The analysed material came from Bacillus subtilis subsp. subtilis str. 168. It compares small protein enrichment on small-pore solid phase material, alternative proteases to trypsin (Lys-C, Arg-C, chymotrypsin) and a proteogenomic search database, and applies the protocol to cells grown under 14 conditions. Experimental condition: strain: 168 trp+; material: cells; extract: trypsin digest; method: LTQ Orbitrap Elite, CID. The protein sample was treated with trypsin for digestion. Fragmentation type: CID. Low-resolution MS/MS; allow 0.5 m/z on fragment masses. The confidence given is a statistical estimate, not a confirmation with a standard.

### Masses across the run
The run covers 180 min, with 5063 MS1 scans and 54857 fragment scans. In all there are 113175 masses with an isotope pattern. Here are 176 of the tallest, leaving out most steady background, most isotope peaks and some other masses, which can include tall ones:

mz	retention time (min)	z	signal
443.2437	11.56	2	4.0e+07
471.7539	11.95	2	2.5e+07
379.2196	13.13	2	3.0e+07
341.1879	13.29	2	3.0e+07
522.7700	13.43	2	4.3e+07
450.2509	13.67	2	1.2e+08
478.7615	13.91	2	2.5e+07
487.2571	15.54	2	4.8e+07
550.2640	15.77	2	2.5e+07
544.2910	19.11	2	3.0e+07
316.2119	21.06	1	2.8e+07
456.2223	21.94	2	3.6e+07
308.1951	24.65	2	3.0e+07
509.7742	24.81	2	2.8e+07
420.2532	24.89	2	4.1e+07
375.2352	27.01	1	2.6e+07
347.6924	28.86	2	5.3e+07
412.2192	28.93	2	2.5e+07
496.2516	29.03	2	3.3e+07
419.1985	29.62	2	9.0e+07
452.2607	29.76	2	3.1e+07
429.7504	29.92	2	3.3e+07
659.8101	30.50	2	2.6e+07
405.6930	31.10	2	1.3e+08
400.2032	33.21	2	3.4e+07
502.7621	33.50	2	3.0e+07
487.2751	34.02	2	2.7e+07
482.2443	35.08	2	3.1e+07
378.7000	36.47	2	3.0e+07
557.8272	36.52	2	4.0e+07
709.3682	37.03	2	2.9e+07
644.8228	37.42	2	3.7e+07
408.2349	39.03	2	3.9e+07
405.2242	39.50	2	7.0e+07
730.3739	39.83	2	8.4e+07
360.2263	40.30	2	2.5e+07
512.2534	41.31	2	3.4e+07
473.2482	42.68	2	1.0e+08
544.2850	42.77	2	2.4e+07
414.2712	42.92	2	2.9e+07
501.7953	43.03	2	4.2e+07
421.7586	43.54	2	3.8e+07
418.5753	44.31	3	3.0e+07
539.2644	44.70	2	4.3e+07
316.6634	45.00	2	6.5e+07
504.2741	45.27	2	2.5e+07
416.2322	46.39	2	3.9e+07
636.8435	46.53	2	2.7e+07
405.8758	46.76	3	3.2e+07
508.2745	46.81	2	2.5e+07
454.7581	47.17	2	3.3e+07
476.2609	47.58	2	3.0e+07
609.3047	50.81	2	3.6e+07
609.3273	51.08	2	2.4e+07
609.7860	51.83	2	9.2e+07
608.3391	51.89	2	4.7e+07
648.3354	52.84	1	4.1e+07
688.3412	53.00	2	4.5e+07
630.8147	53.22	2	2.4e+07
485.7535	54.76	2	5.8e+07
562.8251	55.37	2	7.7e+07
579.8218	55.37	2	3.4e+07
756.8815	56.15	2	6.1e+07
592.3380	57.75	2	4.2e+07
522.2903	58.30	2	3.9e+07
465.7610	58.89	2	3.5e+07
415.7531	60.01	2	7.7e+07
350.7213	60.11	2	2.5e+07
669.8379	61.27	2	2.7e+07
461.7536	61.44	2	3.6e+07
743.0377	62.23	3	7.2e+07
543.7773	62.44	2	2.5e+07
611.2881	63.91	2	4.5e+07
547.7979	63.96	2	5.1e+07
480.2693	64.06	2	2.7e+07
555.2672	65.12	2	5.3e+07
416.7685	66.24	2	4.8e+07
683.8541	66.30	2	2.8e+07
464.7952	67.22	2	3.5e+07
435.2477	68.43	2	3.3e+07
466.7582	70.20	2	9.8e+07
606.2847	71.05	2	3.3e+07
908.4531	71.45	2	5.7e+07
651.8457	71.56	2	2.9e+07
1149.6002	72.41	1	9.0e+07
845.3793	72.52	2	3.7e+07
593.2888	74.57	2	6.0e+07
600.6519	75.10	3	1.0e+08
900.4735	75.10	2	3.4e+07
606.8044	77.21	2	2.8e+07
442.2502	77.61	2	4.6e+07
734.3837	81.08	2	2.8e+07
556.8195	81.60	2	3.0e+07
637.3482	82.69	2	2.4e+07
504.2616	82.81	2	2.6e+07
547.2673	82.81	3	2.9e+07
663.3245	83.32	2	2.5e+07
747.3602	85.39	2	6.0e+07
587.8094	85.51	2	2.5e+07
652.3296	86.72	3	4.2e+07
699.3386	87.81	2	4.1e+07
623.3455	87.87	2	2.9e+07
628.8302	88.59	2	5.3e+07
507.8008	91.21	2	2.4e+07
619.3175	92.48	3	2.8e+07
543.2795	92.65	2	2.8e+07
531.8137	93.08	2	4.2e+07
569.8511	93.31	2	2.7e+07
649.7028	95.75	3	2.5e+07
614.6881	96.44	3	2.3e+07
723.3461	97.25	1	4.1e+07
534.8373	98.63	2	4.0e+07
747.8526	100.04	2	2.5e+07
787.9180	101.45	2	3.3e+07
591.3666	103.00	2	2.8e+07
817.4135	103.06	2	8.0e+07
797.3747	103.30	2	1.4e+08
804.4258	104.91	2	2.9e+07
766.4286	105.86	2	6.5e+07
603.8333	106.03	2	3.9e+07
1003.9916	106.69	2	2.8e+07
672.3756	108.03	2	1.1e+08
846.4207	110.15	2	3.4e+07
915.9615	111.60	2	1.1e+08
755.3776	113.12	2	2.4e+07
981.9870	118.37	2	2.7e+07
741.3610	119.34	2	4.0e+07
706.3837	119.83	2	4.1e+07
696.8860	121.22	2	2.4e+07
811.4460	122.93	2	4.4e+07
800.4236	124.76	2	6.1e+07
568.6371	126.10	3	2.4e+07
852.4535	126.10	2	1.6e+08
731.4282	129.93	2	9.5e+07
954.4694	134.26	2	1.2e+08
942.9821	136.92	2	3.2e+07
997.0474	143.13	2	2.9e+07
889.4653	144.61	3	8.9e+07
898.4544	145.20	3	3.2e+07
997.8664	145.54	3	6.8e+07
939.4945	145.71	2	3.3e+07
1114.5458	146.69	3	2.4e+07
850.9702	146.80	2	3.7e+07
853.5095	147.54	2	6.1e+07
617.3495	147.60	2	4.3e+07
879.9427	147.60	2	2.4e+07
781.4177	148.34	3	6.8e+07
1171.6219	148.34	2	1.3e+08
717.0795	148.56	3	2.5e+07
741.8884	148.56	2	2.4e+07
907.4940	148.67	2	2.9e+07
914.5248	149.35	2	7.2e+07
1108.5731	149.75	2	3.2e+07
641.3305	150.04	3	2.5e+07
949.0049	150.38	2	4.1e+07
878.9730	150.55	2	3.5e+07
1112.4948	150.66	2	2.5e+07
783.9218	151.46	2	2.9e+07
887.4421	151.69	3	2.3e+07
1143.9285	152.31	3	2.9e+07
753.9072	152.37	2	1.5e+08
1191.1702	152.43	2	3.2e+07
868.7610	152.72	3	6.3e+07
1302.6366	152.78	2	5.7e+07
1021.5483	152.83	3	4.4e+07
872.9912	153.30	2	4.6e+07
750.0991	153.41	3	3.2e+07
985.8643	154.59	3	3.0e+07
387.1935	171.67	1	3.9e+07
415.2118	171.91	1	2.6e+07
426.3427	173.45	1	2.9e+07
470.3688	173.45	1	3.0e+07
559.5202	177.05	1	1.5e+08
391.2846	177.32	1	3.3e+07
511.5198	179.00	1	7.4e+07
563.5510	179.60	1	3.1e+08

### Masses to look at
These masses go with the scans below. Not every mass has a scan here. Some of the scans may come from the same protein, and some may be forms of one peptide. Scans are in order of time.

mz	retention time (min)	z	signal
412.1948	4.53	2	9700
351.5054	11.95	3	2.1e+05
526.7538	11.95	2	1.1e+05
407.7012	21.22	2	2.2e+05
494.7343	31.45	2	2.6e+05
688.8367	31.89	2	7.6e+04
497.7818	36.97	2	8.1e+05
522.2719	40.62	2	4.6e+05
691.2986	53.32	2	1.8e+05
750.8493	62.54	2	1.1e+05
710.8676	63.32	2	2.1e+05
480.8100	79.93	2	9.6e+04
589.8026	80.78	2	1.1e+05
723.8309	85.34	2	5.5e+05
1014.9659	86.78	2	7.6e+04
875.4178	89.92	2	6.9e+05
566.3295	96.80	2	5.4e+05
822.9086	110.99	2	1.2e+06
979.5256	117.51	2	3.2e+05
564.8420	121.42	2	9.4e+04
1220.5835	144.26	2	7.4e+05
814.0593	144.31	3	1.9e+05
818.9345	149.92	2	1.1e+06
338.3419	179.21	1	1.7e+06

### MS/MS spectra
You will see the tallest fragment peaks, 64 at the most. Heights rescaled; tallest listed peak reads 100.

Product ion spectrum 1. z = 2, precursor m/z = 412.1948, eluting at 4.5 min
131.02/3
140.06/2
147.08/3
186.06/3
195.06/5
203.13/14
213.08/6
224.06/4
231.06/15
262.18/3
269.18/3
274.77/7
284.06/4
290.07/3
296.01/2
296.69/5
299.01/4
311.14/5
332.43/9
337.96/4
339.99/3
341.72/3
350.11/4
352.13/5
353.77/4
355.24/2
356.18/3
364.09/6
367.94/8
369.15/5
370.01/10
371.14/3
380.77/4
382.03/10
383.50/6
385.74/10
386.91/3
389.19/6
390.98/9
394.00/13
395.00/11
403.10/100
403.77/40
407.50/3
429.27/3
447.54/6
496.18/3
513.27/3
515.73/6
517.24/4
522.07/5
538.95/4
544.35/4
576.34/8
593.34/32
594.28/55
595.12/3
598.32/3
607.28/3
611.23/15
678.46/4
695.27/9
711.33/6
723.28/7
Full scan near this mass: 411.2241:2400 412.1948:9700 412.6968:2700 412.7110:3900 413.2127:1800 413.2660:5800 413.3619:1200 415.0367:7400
ID: unassigned

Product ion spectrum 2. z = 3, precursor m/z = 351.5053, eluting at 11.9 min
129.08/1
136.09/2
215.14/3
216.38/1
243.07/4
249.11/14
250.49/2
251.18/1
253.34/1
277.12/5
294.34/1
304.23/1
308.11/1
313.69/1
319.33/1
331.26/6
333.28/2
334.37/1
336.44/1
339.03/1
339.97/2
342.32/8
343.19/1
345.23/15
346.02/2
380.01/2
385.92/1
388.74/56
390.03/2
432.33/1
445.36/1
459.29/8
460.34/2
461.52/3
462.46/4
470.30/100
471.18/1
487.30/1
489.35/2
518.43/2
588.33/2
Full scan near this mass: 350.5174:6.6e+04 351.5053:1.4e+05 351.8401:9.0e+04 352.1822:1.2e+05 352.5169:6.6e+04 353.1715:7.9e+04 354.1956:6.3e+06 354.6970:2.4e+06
ID: LYDNDKER - 90%
Protein: Maltose-6'-phosphate glucosidase (glvA, P54716)
Assignments:
249.11  a2+
277.12  b2+
331.26  y5++
388.74  y6++
470.30  y7++

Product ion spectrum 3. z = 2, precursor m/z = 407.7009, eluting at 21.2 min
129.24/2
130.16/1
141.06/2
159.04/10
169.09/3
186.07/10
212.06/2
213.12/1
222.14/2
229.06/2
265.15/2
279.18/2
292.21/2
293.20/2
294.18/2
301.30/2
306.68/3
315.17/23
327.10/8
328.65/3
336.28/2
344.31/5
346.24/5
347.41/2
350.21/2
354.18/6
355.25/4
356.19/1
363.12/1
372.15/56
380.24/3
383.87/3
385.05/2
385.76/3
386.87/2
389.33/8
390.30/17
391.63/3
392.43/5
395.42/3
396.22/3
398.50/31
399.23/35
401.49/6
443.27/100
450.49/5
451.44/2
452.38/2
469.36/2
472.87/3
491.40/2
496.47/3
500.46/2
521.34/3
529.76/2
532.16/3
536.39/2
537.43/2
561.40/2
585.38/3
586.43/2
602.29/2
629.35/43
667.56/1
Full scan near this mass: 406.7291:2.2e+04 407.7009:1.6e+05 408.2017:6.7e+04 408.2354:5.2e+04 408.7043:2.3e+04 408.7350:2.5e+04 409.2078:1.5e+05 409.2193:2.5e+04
ID: ANWPGNR - 85%
Protein: Uncharacterized protein YmaD (ymaD, O31790)
Assignments:
159.04  W immonium
169.09  b2-NH3+
186.07  b2+
315.17  y5++
346.24  y3+
354.18  b3-H2O+
372.15  b3+
398.50  parent-H2O++
443.27  y4+
469.36  b4+
629.35  y5+

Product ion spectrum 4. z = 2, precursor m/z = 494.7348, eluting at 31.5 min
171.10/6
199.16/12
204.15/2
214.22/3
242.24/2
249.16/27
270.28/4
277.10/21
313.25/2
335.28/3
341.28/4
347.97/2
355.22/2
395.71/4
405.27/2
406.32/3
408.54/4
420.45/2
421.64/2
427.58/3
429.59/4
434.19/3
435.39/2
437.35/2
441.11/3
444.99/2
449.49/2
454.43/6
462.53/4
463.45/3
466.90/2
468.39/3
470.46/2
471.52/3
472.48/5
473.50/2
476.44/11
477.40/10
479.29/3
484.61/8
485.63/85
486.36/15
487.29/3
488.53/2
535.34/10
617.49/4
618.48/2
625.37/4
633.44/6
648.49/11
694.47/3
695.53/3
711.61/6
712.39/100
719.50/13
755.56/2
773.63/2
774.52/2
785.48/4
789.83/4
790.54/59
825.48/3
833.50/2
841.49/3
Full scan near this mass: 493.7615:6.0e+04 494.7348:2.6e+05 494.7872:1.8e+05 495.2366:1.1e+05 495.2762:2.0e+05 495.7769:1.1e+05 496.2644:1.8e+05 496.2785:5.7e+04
ID: YLSEYEGK - 40%
Protein: Uncharacterized protein YqgN (yqgN, P54491), if the peptide is right
Assignments:
204.15  y2+
249.16  a2+
277.10  b2+
479.29  y4-NH3+
485.63  parent-H2O++
625.37  y5+
712.39  y6+
785.48  b6+
825.48  y7+

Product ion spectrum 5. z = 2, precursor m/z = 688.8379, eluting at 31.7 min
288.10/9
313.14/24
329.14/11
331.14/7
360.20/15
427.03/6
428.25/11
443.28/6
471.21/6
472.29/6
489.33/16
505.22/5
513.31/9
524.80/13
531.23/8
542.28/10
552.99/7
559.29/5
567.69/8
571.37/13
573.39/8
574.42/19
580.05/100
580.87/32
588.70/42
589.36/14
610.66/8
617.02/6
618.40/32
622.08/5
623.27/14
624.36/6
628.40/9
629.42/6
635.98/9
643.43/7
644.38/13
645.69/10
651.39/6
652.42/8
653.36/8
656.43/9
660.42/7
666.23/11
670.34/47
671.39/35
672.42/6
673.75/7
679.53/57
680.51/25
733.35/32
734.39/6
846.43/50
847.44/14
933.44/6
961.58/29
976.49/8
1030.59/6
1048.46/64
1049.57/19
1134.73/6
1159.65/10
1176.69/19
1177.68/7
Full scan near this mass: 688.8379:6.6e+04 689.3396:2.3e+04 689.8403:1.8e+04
ID: SIQSDLDEEKGR - 99%
Protein: Uncharacterized beta-barrel protein YwiB (ywiB, O07624)
Assignments:
329.14  b3+
360.20  y3+
489.33  y4+
513.31  b5-H2O+
524.80  y9++
531.23  b5+
588.70  y10++
618.40  y5+
644.38  b6+
679.53  parent-H2O++
733.35  y6+
734.39  y6+ isotope
846.43  y7+
847.44  y7+ isotope
961.58  y8+
1030.59  y9-H2O+
1048.46  y9+
1049.57  y9+ isotope
1159.65  y10-NH3+
1176.69  y10+
1177.68  y10+ isotope

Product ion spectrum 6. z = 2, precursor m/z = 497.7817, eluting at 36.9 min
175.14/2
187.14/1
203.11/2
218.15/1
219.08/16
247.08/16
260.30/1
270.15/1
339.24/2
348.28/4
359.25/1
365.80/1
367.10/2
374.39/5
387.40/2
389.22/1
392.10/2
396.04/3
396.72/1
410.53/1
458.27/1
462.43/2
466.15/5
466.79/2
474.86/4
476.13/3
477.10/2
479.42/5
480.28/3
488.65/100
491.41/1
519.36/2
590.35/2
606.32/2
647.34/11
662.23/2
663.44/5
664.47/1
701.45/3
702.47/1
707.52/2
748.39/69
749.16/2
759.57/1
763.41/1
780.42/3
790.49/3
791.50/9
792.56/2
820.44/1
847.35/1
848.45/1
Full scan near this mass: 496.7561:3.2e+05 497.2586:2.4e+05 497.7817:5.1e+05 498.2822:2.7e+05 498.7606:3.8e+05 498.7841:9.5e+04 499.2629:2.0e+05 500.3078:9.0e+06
ID: FVTGASTIAK - 99%
Protein: Uncharacterized beta-barrel protein YwiB (ywiB, O07624)
Assignments:
219.08  a2+
247.08  b2+
348.28  b3+
476.13  b5+
488.65  parent-H2O++
519.36  y5+
590.35  y6+
647.34  y7+
748.39  y8+

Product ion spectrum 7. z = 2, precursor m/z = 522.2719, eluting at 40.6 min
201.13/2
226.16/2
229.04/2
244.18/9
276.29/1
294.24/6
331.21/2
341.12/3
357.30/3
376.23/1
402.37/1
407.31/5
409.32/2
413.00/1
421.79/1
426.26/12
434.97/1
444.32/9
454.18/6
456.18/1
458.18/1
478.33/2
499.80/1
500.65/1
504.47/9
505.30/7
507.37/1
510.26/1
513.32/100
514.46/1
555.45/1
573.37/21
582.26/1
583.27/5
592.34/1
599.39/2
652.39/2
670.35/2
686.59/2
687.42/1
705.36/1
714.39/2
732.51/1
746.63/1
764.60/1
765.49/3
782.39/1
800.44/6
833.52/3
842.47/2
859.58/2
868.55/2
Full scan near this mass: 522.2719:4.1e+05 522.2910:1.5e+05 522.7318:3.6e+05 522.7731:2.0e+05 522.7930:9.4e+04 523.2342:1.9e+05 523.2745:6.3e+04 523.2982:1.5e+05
ID: QDNIESLPK - 99%
Protein: Uncharacterized protein YdjG (ydjG, O34434)
Assignments:
244.18  b2+ or y2+
341.12  b3-NH3+
357.30  y3+
426.26  y4-H2O+
444.32  y4+
454.18  b4-NH3+
513.32  parent-H2O++
573.37  y5+
583.27  b5-NH3+
686.59  y6+

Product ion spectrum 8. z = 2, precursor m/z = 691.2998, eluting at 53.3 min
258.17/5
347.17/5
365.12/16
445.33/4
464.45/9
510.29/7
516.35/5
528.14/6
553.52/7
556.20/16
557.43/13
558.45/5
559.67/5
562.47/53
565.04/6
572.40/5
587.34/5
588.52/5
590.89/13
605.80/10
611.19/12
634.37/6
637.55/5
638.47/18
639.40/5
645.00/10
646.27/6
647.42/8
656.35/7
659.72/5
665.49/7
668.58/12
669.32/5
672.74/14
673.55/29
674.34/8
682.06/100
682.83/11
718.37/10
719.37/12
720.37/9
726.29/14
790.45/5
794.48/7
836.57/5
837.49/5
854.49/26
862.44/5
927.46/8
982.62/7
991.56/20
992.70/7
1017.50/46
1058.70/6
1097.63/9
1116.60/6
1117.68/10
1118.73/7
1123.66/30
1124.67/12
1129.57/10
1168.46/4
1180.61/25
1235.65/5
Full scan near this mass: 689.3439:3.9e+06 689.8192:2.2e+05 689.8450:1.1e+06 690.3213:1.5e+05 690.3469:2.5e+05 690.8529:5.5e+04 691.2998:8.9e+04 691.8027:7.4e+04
ID: NSYYQDTDFTK - 99%
Protein: Putative protein YfkA (yfkA, O34400)
Assignments:
347.17  b3-H2O+
365.12  b3+
528.14  b4+
590.89  y9++
611.19  y5+
634.37  y10++
656.35  b5+
682.06  parent-H2O++
726.29  y6+
837.49  y7-NH3+
854.49  y7+
1017.50  y8+
1116.60  b9-H2O+
1180.61  y9+
1235.65  b10+

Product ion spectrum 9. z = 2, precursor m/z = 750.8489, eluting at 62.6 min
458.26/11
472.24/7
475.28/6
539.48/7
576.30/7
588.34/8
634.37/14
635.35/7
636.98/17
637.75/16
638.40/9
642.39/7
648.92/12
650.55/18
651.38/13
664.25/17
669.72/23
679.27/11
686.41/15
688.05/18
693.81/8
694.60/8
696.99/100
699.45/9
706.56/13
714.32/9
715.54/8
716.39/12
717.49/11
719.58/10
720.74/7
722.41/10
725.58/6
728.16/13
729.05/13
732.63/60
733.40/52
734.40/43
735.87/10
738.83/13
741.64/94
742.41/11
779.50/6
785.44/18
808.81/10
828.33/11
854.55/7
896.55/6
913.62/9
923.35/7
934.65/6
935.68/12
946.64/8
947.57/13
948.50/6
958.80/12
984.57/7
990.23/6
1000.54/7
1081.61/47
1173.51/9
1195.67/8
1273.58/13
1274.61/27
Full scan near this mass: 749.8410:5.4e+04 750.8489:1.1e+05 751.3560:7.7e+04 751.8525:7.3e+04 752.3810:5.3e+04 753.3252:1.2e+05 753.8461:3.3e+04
ID: GFTNPAQFTSSDTK - 85%
Protein: Uncharacterized protein YebA (yebA, P94476)
Assignments:
588.34  b6+
638.40  y6+
648.92  y12++
716.39  b7+
722.41  y13++
741.64  parent-H2O++
785.44  y7+
896.55  y8-NH3+
913.62  y8+
984.57  y9+
1081.61  y10+
1195.67  y11+

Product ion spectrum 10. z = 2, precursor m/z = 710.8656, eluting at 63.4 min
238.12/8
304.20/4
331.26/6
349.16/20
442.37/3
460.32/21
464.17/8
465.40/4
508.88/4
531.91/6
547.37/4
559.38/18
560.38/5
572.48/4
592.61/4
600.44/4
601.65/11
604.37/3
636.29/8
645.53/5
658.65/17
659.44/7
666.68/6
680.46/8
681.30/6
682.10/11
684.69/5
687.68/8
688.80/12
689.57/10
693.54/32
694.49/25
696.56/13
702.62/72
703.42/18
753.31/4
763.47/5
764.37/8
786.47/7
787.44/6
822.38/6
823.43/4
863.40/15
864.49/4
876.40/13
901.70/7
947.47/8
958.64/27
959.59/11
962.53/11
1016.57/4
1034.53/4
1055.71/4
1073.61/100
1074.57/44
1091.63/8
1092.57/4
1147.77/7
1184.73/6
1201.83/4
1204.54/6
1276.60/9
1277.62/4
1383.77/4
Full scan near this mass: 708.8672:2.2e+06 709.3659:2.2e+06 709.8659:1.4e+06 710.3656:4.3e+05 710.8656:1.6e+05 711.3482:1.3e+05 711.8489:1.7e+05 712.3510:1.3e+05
ID: unknown

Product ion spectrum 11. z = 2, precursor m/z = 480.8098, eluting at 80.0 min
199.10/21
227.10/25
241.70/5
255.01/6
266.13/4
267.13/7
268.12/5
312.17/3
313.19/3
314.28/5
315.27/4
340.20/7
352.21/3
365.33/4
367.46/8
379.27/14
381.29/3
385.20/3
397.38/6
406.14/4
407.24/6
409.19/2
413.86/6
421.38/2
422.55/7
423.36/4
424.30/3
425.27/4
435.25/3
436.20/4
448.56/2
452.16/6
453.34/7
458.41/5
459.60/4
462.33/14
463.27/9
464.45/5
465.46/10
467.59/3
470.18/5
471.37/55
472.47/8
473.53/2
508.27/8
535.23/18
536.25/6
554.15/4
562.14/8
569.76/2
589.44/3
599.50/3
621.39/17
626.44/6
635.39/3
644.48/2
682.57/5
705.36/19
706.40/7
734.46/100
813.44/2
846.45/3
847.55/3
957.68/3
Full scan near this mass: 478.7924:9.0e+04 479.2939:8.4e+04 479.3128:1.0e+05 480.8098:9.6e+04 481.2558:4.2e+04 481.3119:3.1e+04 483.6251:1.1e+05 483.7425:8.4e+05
ID: LIIITPYK - 99%
Protein: Resolvase homolog YokA (yokA, O32006)
Assignments:
199.10  a2+
227.10  b2+
312.17  a3+
340.20  b3+
407.24  y3+
435.25  b4-H2O+
453.34  b4+
471.37  parent-H2O++
508.27  y4+
621.39  y5+
734.46  y6+

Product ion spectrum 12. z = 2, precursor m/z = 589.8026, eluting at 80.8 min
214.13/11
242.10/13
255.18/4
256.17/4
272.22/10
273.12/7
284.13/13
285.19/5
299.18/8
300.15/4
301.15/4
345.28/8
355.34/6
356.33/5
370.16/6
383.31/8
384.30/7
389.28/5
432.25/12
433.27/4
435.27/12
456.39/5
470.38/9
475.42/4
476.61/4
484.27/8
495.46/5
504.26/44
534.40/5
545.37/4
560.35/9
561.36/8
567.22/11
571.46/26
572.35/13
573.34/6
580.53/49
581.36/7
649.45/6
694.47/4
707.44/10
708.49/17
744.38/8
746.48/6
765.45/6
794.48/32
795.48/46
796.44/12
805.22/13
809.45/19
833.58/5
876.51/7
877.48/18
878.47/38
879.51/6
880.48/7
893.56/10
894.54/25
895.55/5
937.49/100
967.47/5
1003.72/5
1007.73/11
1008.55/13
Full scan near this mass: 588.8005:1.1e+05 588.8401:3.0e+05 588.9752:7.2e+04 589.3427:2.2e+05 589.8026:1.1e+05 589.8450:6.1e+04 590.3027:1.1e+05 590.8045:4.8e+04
ID: [Carbamidomethyl]-IAGAC[Carbamidomethyl]DVFIR - 80%
Protein: Maltose-6'-phosphate glucosidase (glvA, P54716), if the peptide is right
Assignments:
214.13  a2+
242.10  b2+
299.18  b3+
370.16  b4+
435.27  y3+
534.40  y4+
580.53  parent-H2O++
649.45  y5+
744.38  b7+
809.45  y6+
880.48  y7+
937.49  y8+
1008.55  y9+

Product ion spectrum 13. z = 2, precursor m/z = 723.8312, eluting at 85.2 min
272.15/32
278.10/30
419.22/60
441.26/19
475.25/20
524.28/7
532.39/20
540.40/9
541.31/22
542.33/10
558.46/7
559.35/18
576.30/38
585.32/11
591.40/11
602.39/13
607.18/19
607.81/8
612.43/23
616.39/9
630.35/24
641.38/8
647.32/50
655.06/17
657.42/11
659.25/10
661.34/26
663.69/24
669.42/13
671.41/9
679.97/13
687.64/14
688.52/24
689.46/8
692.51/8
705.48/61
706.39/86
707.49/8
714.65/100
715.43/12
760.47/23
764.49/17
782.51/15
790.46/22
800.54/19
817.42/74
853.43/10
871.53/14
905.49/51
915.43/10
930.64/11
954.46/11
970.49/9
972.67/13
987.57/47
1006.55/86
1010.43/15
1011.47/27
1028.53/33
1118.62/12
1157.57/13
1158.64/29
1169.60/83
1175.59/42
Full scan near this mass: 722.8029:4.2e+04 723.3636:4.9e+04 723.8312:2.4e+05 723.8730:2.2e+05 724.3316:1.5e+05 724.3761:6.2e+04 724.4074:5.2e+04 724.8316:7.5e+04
ID: YNYTDEELFPR - 99%
Protein: Uncharacterized protein YdjG (ydjG, O34434)
Assignments:
272.15  y2+
278.10  b2+
419.22  y3+
441.26  b3+
524.28  b4-H2O+
532.39  y4+
585.32  y9++
657.42  b5+
661.34  y5+
714.65  parent-H2O++
790.46  y6+
905.49  y7+
915.43  b7+
1006.55  y8+
1010.43  b8-H2O+
1011.47  b8-NH3+
1028.53  b8+
1157.57  b9-H2O+
1169.60  y9+
1175.59  b9+

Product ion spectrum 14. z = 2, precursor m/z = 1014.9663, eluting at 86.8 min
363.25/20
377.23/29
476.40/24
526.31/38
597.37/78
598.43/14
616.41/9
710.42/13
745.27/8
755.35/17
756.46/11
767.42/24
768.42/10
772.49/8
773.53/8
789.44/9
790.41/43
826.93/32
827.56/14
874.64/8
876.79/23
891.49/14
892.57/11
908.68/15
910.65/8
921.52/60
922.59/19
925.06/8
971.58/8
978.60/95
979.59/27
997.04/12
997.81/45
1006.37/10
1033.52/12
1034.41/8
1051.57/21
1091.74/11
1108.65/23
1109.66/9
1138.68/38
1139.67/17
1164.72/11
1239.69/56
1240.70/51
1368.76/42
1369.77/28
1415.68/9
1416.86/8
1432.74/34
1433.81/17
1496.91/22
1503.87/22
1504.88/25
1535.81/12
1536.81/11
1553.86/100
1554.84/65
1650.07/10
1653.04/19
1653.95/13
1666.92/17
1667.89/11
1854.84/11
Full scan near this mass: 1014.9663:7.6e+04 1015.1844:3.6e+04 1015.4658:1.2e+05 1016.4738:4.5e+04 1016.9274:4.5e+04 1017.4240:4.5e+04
ID: [Carbamidomethyl]-YGVVGQETC[Carbamidomethyl]GPGGIAYGMR - 60%
Protein: Maltose-6'-phosphate glucosidase (glvA, P54716), if the peptide is right
Assignments:
363.25  y3+
377.23  b3+
476.40  b4+
526.31  y4+
597.37  y5+
598.43  y5+ isotope
710.42  y6+
767.42  y7+
768.42  y7+ isotope
772.49  b7-H2O+
790.41  b7+
826.93  y16++
874.64  b8-NH3+
876.79  y17++
891.49  b8+
921.52  y9+
922.59  y9+ isotope
978.60  y10+
979.59  y10+ isotope
1006.37  parent-H2O++
1033.52  b9-H2O+
1034.41  b9-H2O+ isotope
1051.57  b9+
1108.65  b10+
1109.66  b10+ isotope
1138.68  y11+
1139.67  y11+ isotope
1239.69  y12+
1240.70  y12+ isotope
1368.76  y13+
1369.77  y13+ isotope
1415.68  b14-NH3+
1416.86  b14-NH3+ isotope
1432.74  b14+
1433.81  b14+ isotope
1496.91  y14+
1503.87  b15+
1504.88  b15+ isotope
1535.81  y15-H2O+
1536.81  y15-H2O+ isotope
1553.86  y15+
1554.84  y15+ isotope
1653.04  y16+
1653.95  y16+ isotope
1666.92  b16+
1667.89  b16+ isotope
1854.84  b18+

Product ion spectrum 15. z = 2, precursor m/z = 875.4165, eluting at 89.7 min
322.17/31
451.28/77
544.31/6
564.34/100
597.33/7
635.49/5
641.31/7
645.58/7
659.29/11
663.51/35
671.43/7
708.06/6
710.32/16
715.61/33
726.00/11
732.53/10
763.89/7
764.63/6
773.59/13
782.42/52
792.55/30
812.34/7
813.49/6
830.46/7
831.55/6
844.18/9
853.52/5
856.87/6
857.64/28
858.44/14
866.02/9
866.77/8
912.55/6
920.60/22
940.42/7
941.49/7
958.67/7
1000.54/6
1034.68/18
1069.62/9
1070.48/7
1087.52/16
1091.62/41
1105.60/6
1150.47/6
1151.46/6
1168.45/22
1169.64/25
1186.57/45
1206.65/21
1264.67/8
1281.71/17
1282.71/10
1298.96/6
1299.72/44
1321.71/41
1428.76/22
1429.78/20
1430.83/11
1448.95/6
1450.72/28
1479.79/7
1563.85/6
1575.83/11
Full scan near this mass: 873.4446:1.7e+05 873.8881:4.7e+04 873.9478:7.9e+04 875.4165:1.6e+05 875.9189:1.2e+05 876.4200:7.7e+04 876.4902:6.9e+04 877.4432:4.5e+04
ID: SVIEDDGNQEVIEFR - 99%
Protein: Uncharacterized beta-barrel protein YwiB (ywiB, O07624)
Assignments:
322.17  y2+
451.28  y3+
544.31  b5+
564.34  y4+
641.31  b6-H2O+
645.58  y5-H2O+
659.29  b6+
663.51  y5+
726.00  y12++
773.59  y13-H2O++
782.42  y13++
792.55  y6+
812.34  b8-H2O+
830.46  b8+
920.60  y7+
940.42  b9-H2O+
958.67  b9+
1034.68  y8+
1069.62  b10-H2O+
1087.52  b10+
1091.62  y9+
1169.64  b11-NH3+
1186.57  b11+
1206.65  y10+
1281.71  b12-H2O+
1282.71  b12-H2O+ isotope
1299.72  b12+
1321.71  y11+
1428.76  b13+
1429.78  b13+ isotope
1450.72  y12+
1563.85  y13+
1575.83  b14+

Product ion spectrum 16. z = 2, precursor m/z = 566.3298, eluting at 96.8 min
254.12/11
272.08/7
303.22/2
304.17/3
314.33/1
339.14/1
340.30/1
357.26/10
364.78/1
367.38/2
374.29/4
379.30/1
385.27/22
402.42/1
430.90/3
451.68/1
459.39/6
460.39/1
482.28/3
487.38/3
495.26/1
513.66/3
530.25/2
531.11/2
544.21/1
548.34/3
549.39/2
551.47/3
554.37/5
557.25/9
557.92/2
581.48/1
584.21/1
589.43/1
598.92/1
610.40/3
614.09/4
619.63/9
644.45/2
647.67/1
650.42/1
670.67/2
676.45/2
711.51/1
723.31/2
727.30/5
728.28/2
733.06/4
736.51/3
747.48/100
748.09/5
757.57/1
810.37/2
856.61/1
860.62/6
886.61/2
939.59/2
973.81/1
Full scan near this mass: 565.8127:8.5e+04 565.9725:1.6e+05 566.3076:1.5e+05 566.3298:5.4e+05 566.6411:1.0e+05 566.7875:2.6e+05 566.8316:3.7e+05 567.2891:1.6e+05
ID: ASLLPVFQTR - 99%
Protein: Uncharacterized protein YpoC (ypoC, P39789)
Assignments:
254.12  b3-H2O+
272.08  b3+
357.26  a4+
374.29  y6++
385.27  b4+
430.90  y7++
482.28  b5+
487.38  y8++
531.11  y9++
551.47  y4+
557.25  parent-H2O++
747.48  y6+
860.62  y7+

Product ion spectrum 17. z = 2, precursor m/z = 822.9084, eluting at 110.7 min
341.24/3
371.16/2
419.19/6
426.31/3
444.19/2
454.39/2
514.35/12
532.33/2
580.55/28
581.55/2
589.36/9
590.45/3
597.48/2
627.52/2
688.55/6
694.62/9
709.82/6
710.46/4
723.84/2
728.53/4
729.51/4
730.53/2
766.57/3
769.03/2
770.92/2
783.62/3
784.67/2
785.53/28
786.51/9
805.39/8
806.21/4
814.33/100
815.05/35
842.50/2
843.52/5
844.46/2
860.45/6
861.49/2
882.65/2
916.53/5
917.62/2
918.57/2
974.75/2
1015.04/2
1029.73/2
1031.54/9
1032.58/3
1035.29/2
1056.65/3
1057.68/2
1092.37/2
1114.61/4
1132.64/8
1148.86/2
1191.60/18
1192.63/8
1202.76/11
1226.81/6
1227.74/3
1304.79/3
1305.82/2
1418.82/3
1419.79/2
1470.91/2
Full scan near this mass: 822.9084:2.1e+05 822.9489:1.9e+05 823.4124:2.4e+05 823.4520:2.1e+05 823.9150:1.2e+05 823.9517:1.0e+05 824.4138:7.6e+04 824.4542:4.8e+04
ID: ILNIC[Carbamidomethyl]DMPVGIEDR - 99%
Protein: Maltose-6'-phosphate glucosidase (glvA, P54716)
Assignments:
341.24  b3+
419.19  y3+
426.31  a4+
454.39  b4+
514.35  y4-H2O+
532.33  y4+
589.36  y5+
590.45  y5+ isotope
597.48  b5-NH3+
688.55  y6+
709.82  y12++
766.57  y13++
785.53  y7+
786.51  y7+ isotope
814.33  parent-H2O++
842.50  b7-H2O+
843.52  b7-NH3+
844.46  b7-NH3+ isotope
860.45  b7+
861.49  b7+ isotope
916.53  y8+
917.62  y8+ isotope
1031.54  y9+
1032.58  y9+ isotope
1056.65  b9+
1057.68  b9+ isotope
1191.60  y10+
1192.63  y10+ isotope
1226.81  b11+
1227.74  b11+ isotope
1304.79  y11+
1305.82  y11+ isotope
1418.82  y12+
1419.79  y12+ isotope

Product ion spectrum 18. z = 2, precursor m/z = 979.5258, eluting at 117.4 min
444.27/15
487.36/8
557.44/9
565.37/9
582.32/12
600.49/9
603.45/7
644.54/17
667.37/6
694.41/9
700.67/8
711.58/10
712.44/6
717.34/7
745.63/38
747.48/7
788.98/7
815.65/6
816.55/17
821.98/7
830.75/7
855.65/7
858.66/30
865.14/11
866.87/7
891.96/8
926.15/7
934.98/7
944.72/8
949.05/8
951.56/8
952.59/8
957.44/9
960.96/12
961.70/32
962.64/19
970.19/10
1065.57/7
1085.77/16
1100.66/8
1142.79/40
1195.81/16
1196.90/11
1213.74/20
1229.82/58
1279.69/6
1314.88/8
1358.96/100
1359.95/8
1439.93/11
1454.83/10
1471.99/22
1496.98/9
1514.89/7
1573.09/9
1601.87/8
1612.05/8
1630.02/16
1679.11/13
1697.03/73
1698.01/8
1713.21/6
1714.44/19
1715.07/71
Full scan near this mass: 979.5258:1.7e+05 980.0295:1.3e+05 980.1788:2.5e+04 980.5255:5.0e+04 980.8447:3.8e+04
ID: NDVGTIESGNLITSISIPK - 99%
Protein: Uncharacterized protein YmaD (ymaD, O31790)
Assignments:
444.27  y4+
487.36  b5+
557.44  y5+
582.32  b6-H2O+
600.49  b6+
644.54  y6+
711.58  b7-H2O+
745.63  y7+
815.65  y16++
816.55  b8+
855.65  b9-H2O+
858.66  y8+
865.14  y17++
1085.77  y10+
1100.66  b11+
1142.79  y11+
1195.81  b12-H2O+
1196.90  b12-H2O+ isotope
1213.74  b12+
1229.82  y12+
1314.88  b13+
1358.96  y13+
1359.95  y13+ isotope
1471.99  y14+
1496.98  b15-H2O+
1514.89  b15+
1573.09  y15+
1601.87  b16+
1612.05  y16-H2O+
1630.02  y16+
1697.03  b17-H2O+
1715.07  b17+

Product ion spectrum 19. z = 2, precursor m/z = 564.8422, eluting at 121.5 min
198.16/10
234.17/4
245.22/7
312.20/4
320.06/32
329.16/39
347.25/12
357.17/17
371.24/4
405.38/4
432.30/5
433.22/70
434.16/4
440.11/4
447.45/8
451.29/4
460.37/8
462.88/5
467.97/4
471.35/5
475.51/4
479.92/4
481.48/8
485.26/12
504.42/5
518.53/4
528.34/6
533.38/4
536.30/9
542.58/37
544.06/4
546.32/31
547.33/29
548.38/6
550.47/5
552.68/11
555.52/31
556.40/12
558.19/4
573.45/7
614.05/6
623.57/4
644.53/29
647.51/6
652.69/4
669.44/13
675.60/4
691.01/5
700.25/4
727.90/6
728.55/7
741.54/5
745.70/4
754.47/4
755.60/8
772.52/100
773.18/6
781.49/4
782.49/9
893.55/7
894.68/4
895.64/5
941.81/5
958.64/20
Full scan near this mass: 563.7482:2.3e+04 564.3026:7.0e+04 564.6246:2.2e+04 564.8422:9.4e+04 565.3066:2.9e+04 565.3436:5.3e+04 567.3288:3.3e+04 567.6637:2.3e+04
ID: [Carbamidomethyl]-LWQALILSK - 85%
Protein: Maltose-6'-phosphate glucosidase (glvA, P54716)
Assignments:
234.17  y2+
329.16  a2+
347.25  y3+
357.17  b2+
460.37  y4+
485.26  b3+
528.34  a4+
573.45  y5+
644.53  y6+
669.44  b5+
755.60  y7-NH3+
772.52  y7+
782.49  b6+
895.64  b7+
958.64  y8+

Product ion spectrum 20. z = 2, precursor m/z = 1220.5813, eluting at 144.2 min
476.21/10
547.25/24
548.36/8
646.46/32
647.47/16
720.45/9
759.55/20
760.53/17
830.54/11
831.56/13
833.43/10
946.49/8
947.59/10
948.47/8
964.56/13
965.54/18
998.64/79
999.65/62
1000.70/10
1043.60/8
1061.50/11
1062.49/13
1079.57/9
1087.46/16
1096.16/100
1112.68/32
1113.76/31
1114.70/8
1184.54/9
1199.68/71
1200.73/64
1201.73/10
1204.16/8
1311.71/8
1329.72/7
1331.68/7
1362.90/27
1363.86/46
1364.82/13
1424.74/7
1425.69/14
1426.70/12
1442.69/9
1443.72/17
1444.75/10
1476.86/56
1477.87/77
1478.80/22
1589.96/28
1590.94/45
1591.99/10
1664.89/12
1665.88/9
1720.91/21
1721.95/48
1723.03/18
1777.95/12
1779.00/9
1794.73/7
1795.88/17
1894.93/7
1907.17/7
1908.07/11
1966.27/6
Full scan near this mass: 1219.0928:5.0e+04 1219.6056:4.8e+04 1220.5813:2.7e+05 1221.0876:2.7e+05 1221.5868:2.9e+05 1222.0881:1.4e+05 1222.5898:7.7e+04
ID: YSPDAWMLNYSNPAAIVAEATR - 99%
Protein: Maltose-6'-phosphate glucosidase (glvA, P54716)
Assignments:
476.21  y4+
547.25  y5+
548.36  y5+ isotope
646.46  y6+
647.47  y6+ isotope
720.45  b6+
759.55  y7+
830.54  y8+
833.43  b7-H2O+
946.49  b8-H2O+
964.56  b8+
998.64  y10+
999.65  y10+ isotope
1061.50  b9-NH3+
1112.68  y11+
1199.68  y12+
1200.73  y12+ isotope
1311.71  b11-NH3+
1362.90  y13+
1424.74  b12-H2O+
1425.69  b12-NH3+
1426.70  b12-NH3+ isotope
1442.69  b12+
1476.86  y14+
1589.96  y15+
1720.91  y16+
1777.95  b16-NH3+
1779.00  b16-NH3+ isotope
1794.73  b16+
1907.17  y17+

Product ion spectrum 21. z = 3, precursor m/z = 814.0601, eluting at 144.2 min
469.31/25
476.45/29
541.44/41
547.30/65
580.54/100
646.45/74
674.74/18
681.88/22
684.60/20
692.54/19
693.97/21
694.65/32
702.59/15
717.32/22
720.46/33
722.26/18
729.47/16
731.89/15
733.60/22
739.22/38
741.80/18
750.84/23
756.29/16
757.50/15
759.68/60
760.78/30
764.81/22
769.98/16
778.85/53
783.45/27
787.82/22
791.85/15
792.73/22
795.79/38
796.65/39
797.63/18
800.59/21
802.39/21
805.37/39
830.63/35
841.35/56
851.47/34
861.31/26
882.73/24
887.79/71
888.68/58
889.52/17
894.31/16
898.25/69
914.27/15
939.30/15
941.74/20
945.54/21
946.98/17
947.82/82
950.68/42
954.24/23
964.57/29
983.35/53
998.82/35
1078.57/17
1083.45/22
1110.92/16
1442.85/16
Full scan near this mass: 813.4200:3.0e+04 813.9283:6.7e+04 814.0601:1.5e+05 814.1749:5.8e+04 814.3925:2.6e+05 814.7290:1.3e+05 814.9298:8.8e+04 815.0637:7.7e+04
The same neutral mass as scan 20, at another charge and at about the same time. Recurring here: scan 20's b8+, b12+, y4+, y5+, y6+, y7+, y8+ and y10+.
ID: YSPDAWMLNYSNPAAIVAEATR - 99%
Protein: Maltose-6'-phosphate glucosidase (glvA, P54716)
Assignments:
476.45  y4+
547.30  y5+
646.45  y6+
681.88  y13++
720.46  b6+
722.26  b12++
739.22  y14++
759.68  y7+
760.78  y7+ isotope
795.79  y15++
830.63  y8+
841.35  b15++
851.47  b7+
861.31  y16++
898.25  b16++
947.82  b17++
954.24  y17++
964.57  b8+
983.35  b18++
998.82  y10+
1078.57  b9+
1083.45  b20++
1442.85  b12+

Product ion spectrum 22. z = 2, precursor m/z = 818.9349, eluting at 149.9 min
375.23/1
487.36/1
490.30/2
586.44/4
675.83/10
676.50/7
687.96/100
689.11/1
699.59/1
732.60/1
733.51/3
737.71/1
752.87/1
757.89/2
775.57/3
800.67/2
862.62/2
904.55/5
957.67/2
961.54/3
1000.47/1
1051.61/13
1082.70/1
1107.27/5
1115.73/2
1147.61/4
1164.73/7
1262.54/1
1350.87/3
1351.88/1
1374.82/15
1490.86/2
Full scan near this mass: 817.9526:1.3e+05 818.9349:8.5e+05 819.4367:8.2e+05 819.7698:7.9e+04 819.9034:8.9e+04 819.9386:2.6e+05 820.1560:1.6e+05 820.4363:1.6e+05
ID: YVPLLFEVWDDIK - 99%
Protein: Uncharacterized protein YpoC (ypoC, P39789)
Assignments:
490.30  y4+
586.44  b5+
676.50  y5+
687.96  y11++
733.51  b6+
775.57  y6+
862.62  b7+
904.55  y7+
961.54  b8+
1051.61  y8+
1164.73  y9+
1374.82  y11+
1490.86  b12+

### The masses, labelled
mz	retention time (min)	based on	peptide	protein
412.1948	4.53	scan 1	unknown	-
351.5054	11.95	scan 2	LYDNDKER	glvA
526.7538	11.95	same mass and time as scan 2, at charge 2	LYDNDKER	glvA
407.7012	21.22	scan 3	ANWPGNR	ymaD
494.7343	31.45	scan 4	YLSEYEGK (only a guess)	yqgN, if the peptide is right
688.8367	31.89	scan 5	SIQSDLDEEKGR	ywiB
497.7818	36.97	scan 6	FVTGASTIAK	ywiB
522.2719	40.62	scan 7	QDNIESLPK	ydjG
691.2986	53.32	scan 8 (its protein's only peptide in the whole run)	NSYYQDTDFTK	yfkA (rests on one peptide)
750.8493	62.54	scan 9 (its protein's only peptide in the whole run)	GFTNPAQFTSSDTK	yebA (rests on one peptide)
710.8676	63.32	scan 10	unknown	-
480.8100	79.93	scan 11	LIIITPYK	yokA
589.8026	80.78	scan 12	[Carbamidomethyl]-IAGAC[Carbamidomethyl]DVFIR (uncertain)	glvA, if the peptide is right
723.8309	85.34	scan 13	YNYTDEELFPR	ydjG
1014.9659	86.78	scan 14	[Carbamidomethyl]-YGVVGQETC[Carbamidomethyl]GPGGIAYGMR (uncertain)	glvA, if the peptide is right
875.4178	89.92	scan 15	SVIEDDGNQEVIEFR	ywiB
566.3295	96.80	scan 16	ASLLPVFQTR	ypoC
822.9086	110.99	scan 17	ILNIC[Carbamidomethyl]DMPVGIEDR	glvA
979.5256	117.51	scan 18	NDVGTIESGNLITSISIPK	ymaD
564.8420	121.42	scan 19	[Carbamidomethyl]-LWQALILSK	glvA
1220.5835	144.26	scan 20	YSPDAWMLNYSNPAAIVAEATR	glvA
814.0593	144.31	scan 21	YSPDAWMLNYSNPAAIVAEATR	glvA
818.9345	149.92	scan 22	YVPLLFEVWDDIK	ypoC
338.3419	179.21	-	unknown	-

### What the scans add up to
- Scans 2, 17, 19, 20 and 21: 4 peptides of Maltose-6'-phosphate glucosidase (glvA, P54716). These scans cover residues 39-46, 138-159, 167-180 and 407-415 of its 449 residues. Scans 12 and 14 may belong here too.
- Scans 3 and 18: 2 peptides of Uncharacterized protein YmaD (ymaD, O31790). These scans cover residues 10-35 of its 150 residues.
- Scans 5, 6 and 15: 3 peptides of Uncharacterized beta-barrel protein YwiB (ywiB, O07624). These scans cover residues 13-27, 77-86 and 102-113 of its 142 residues.
- Scans 7 and 13: 2 peptides of Uncharacterized protein YdjG (ydjG, O34434). These scans cover residues 31-39 and 227-237 of its 341 residues.
- Scans 16 and 22: 2 peptides of Uncharacterized protein YpoC (ypoC, P39789). These scans cover residues 55-77 of its 164 residues.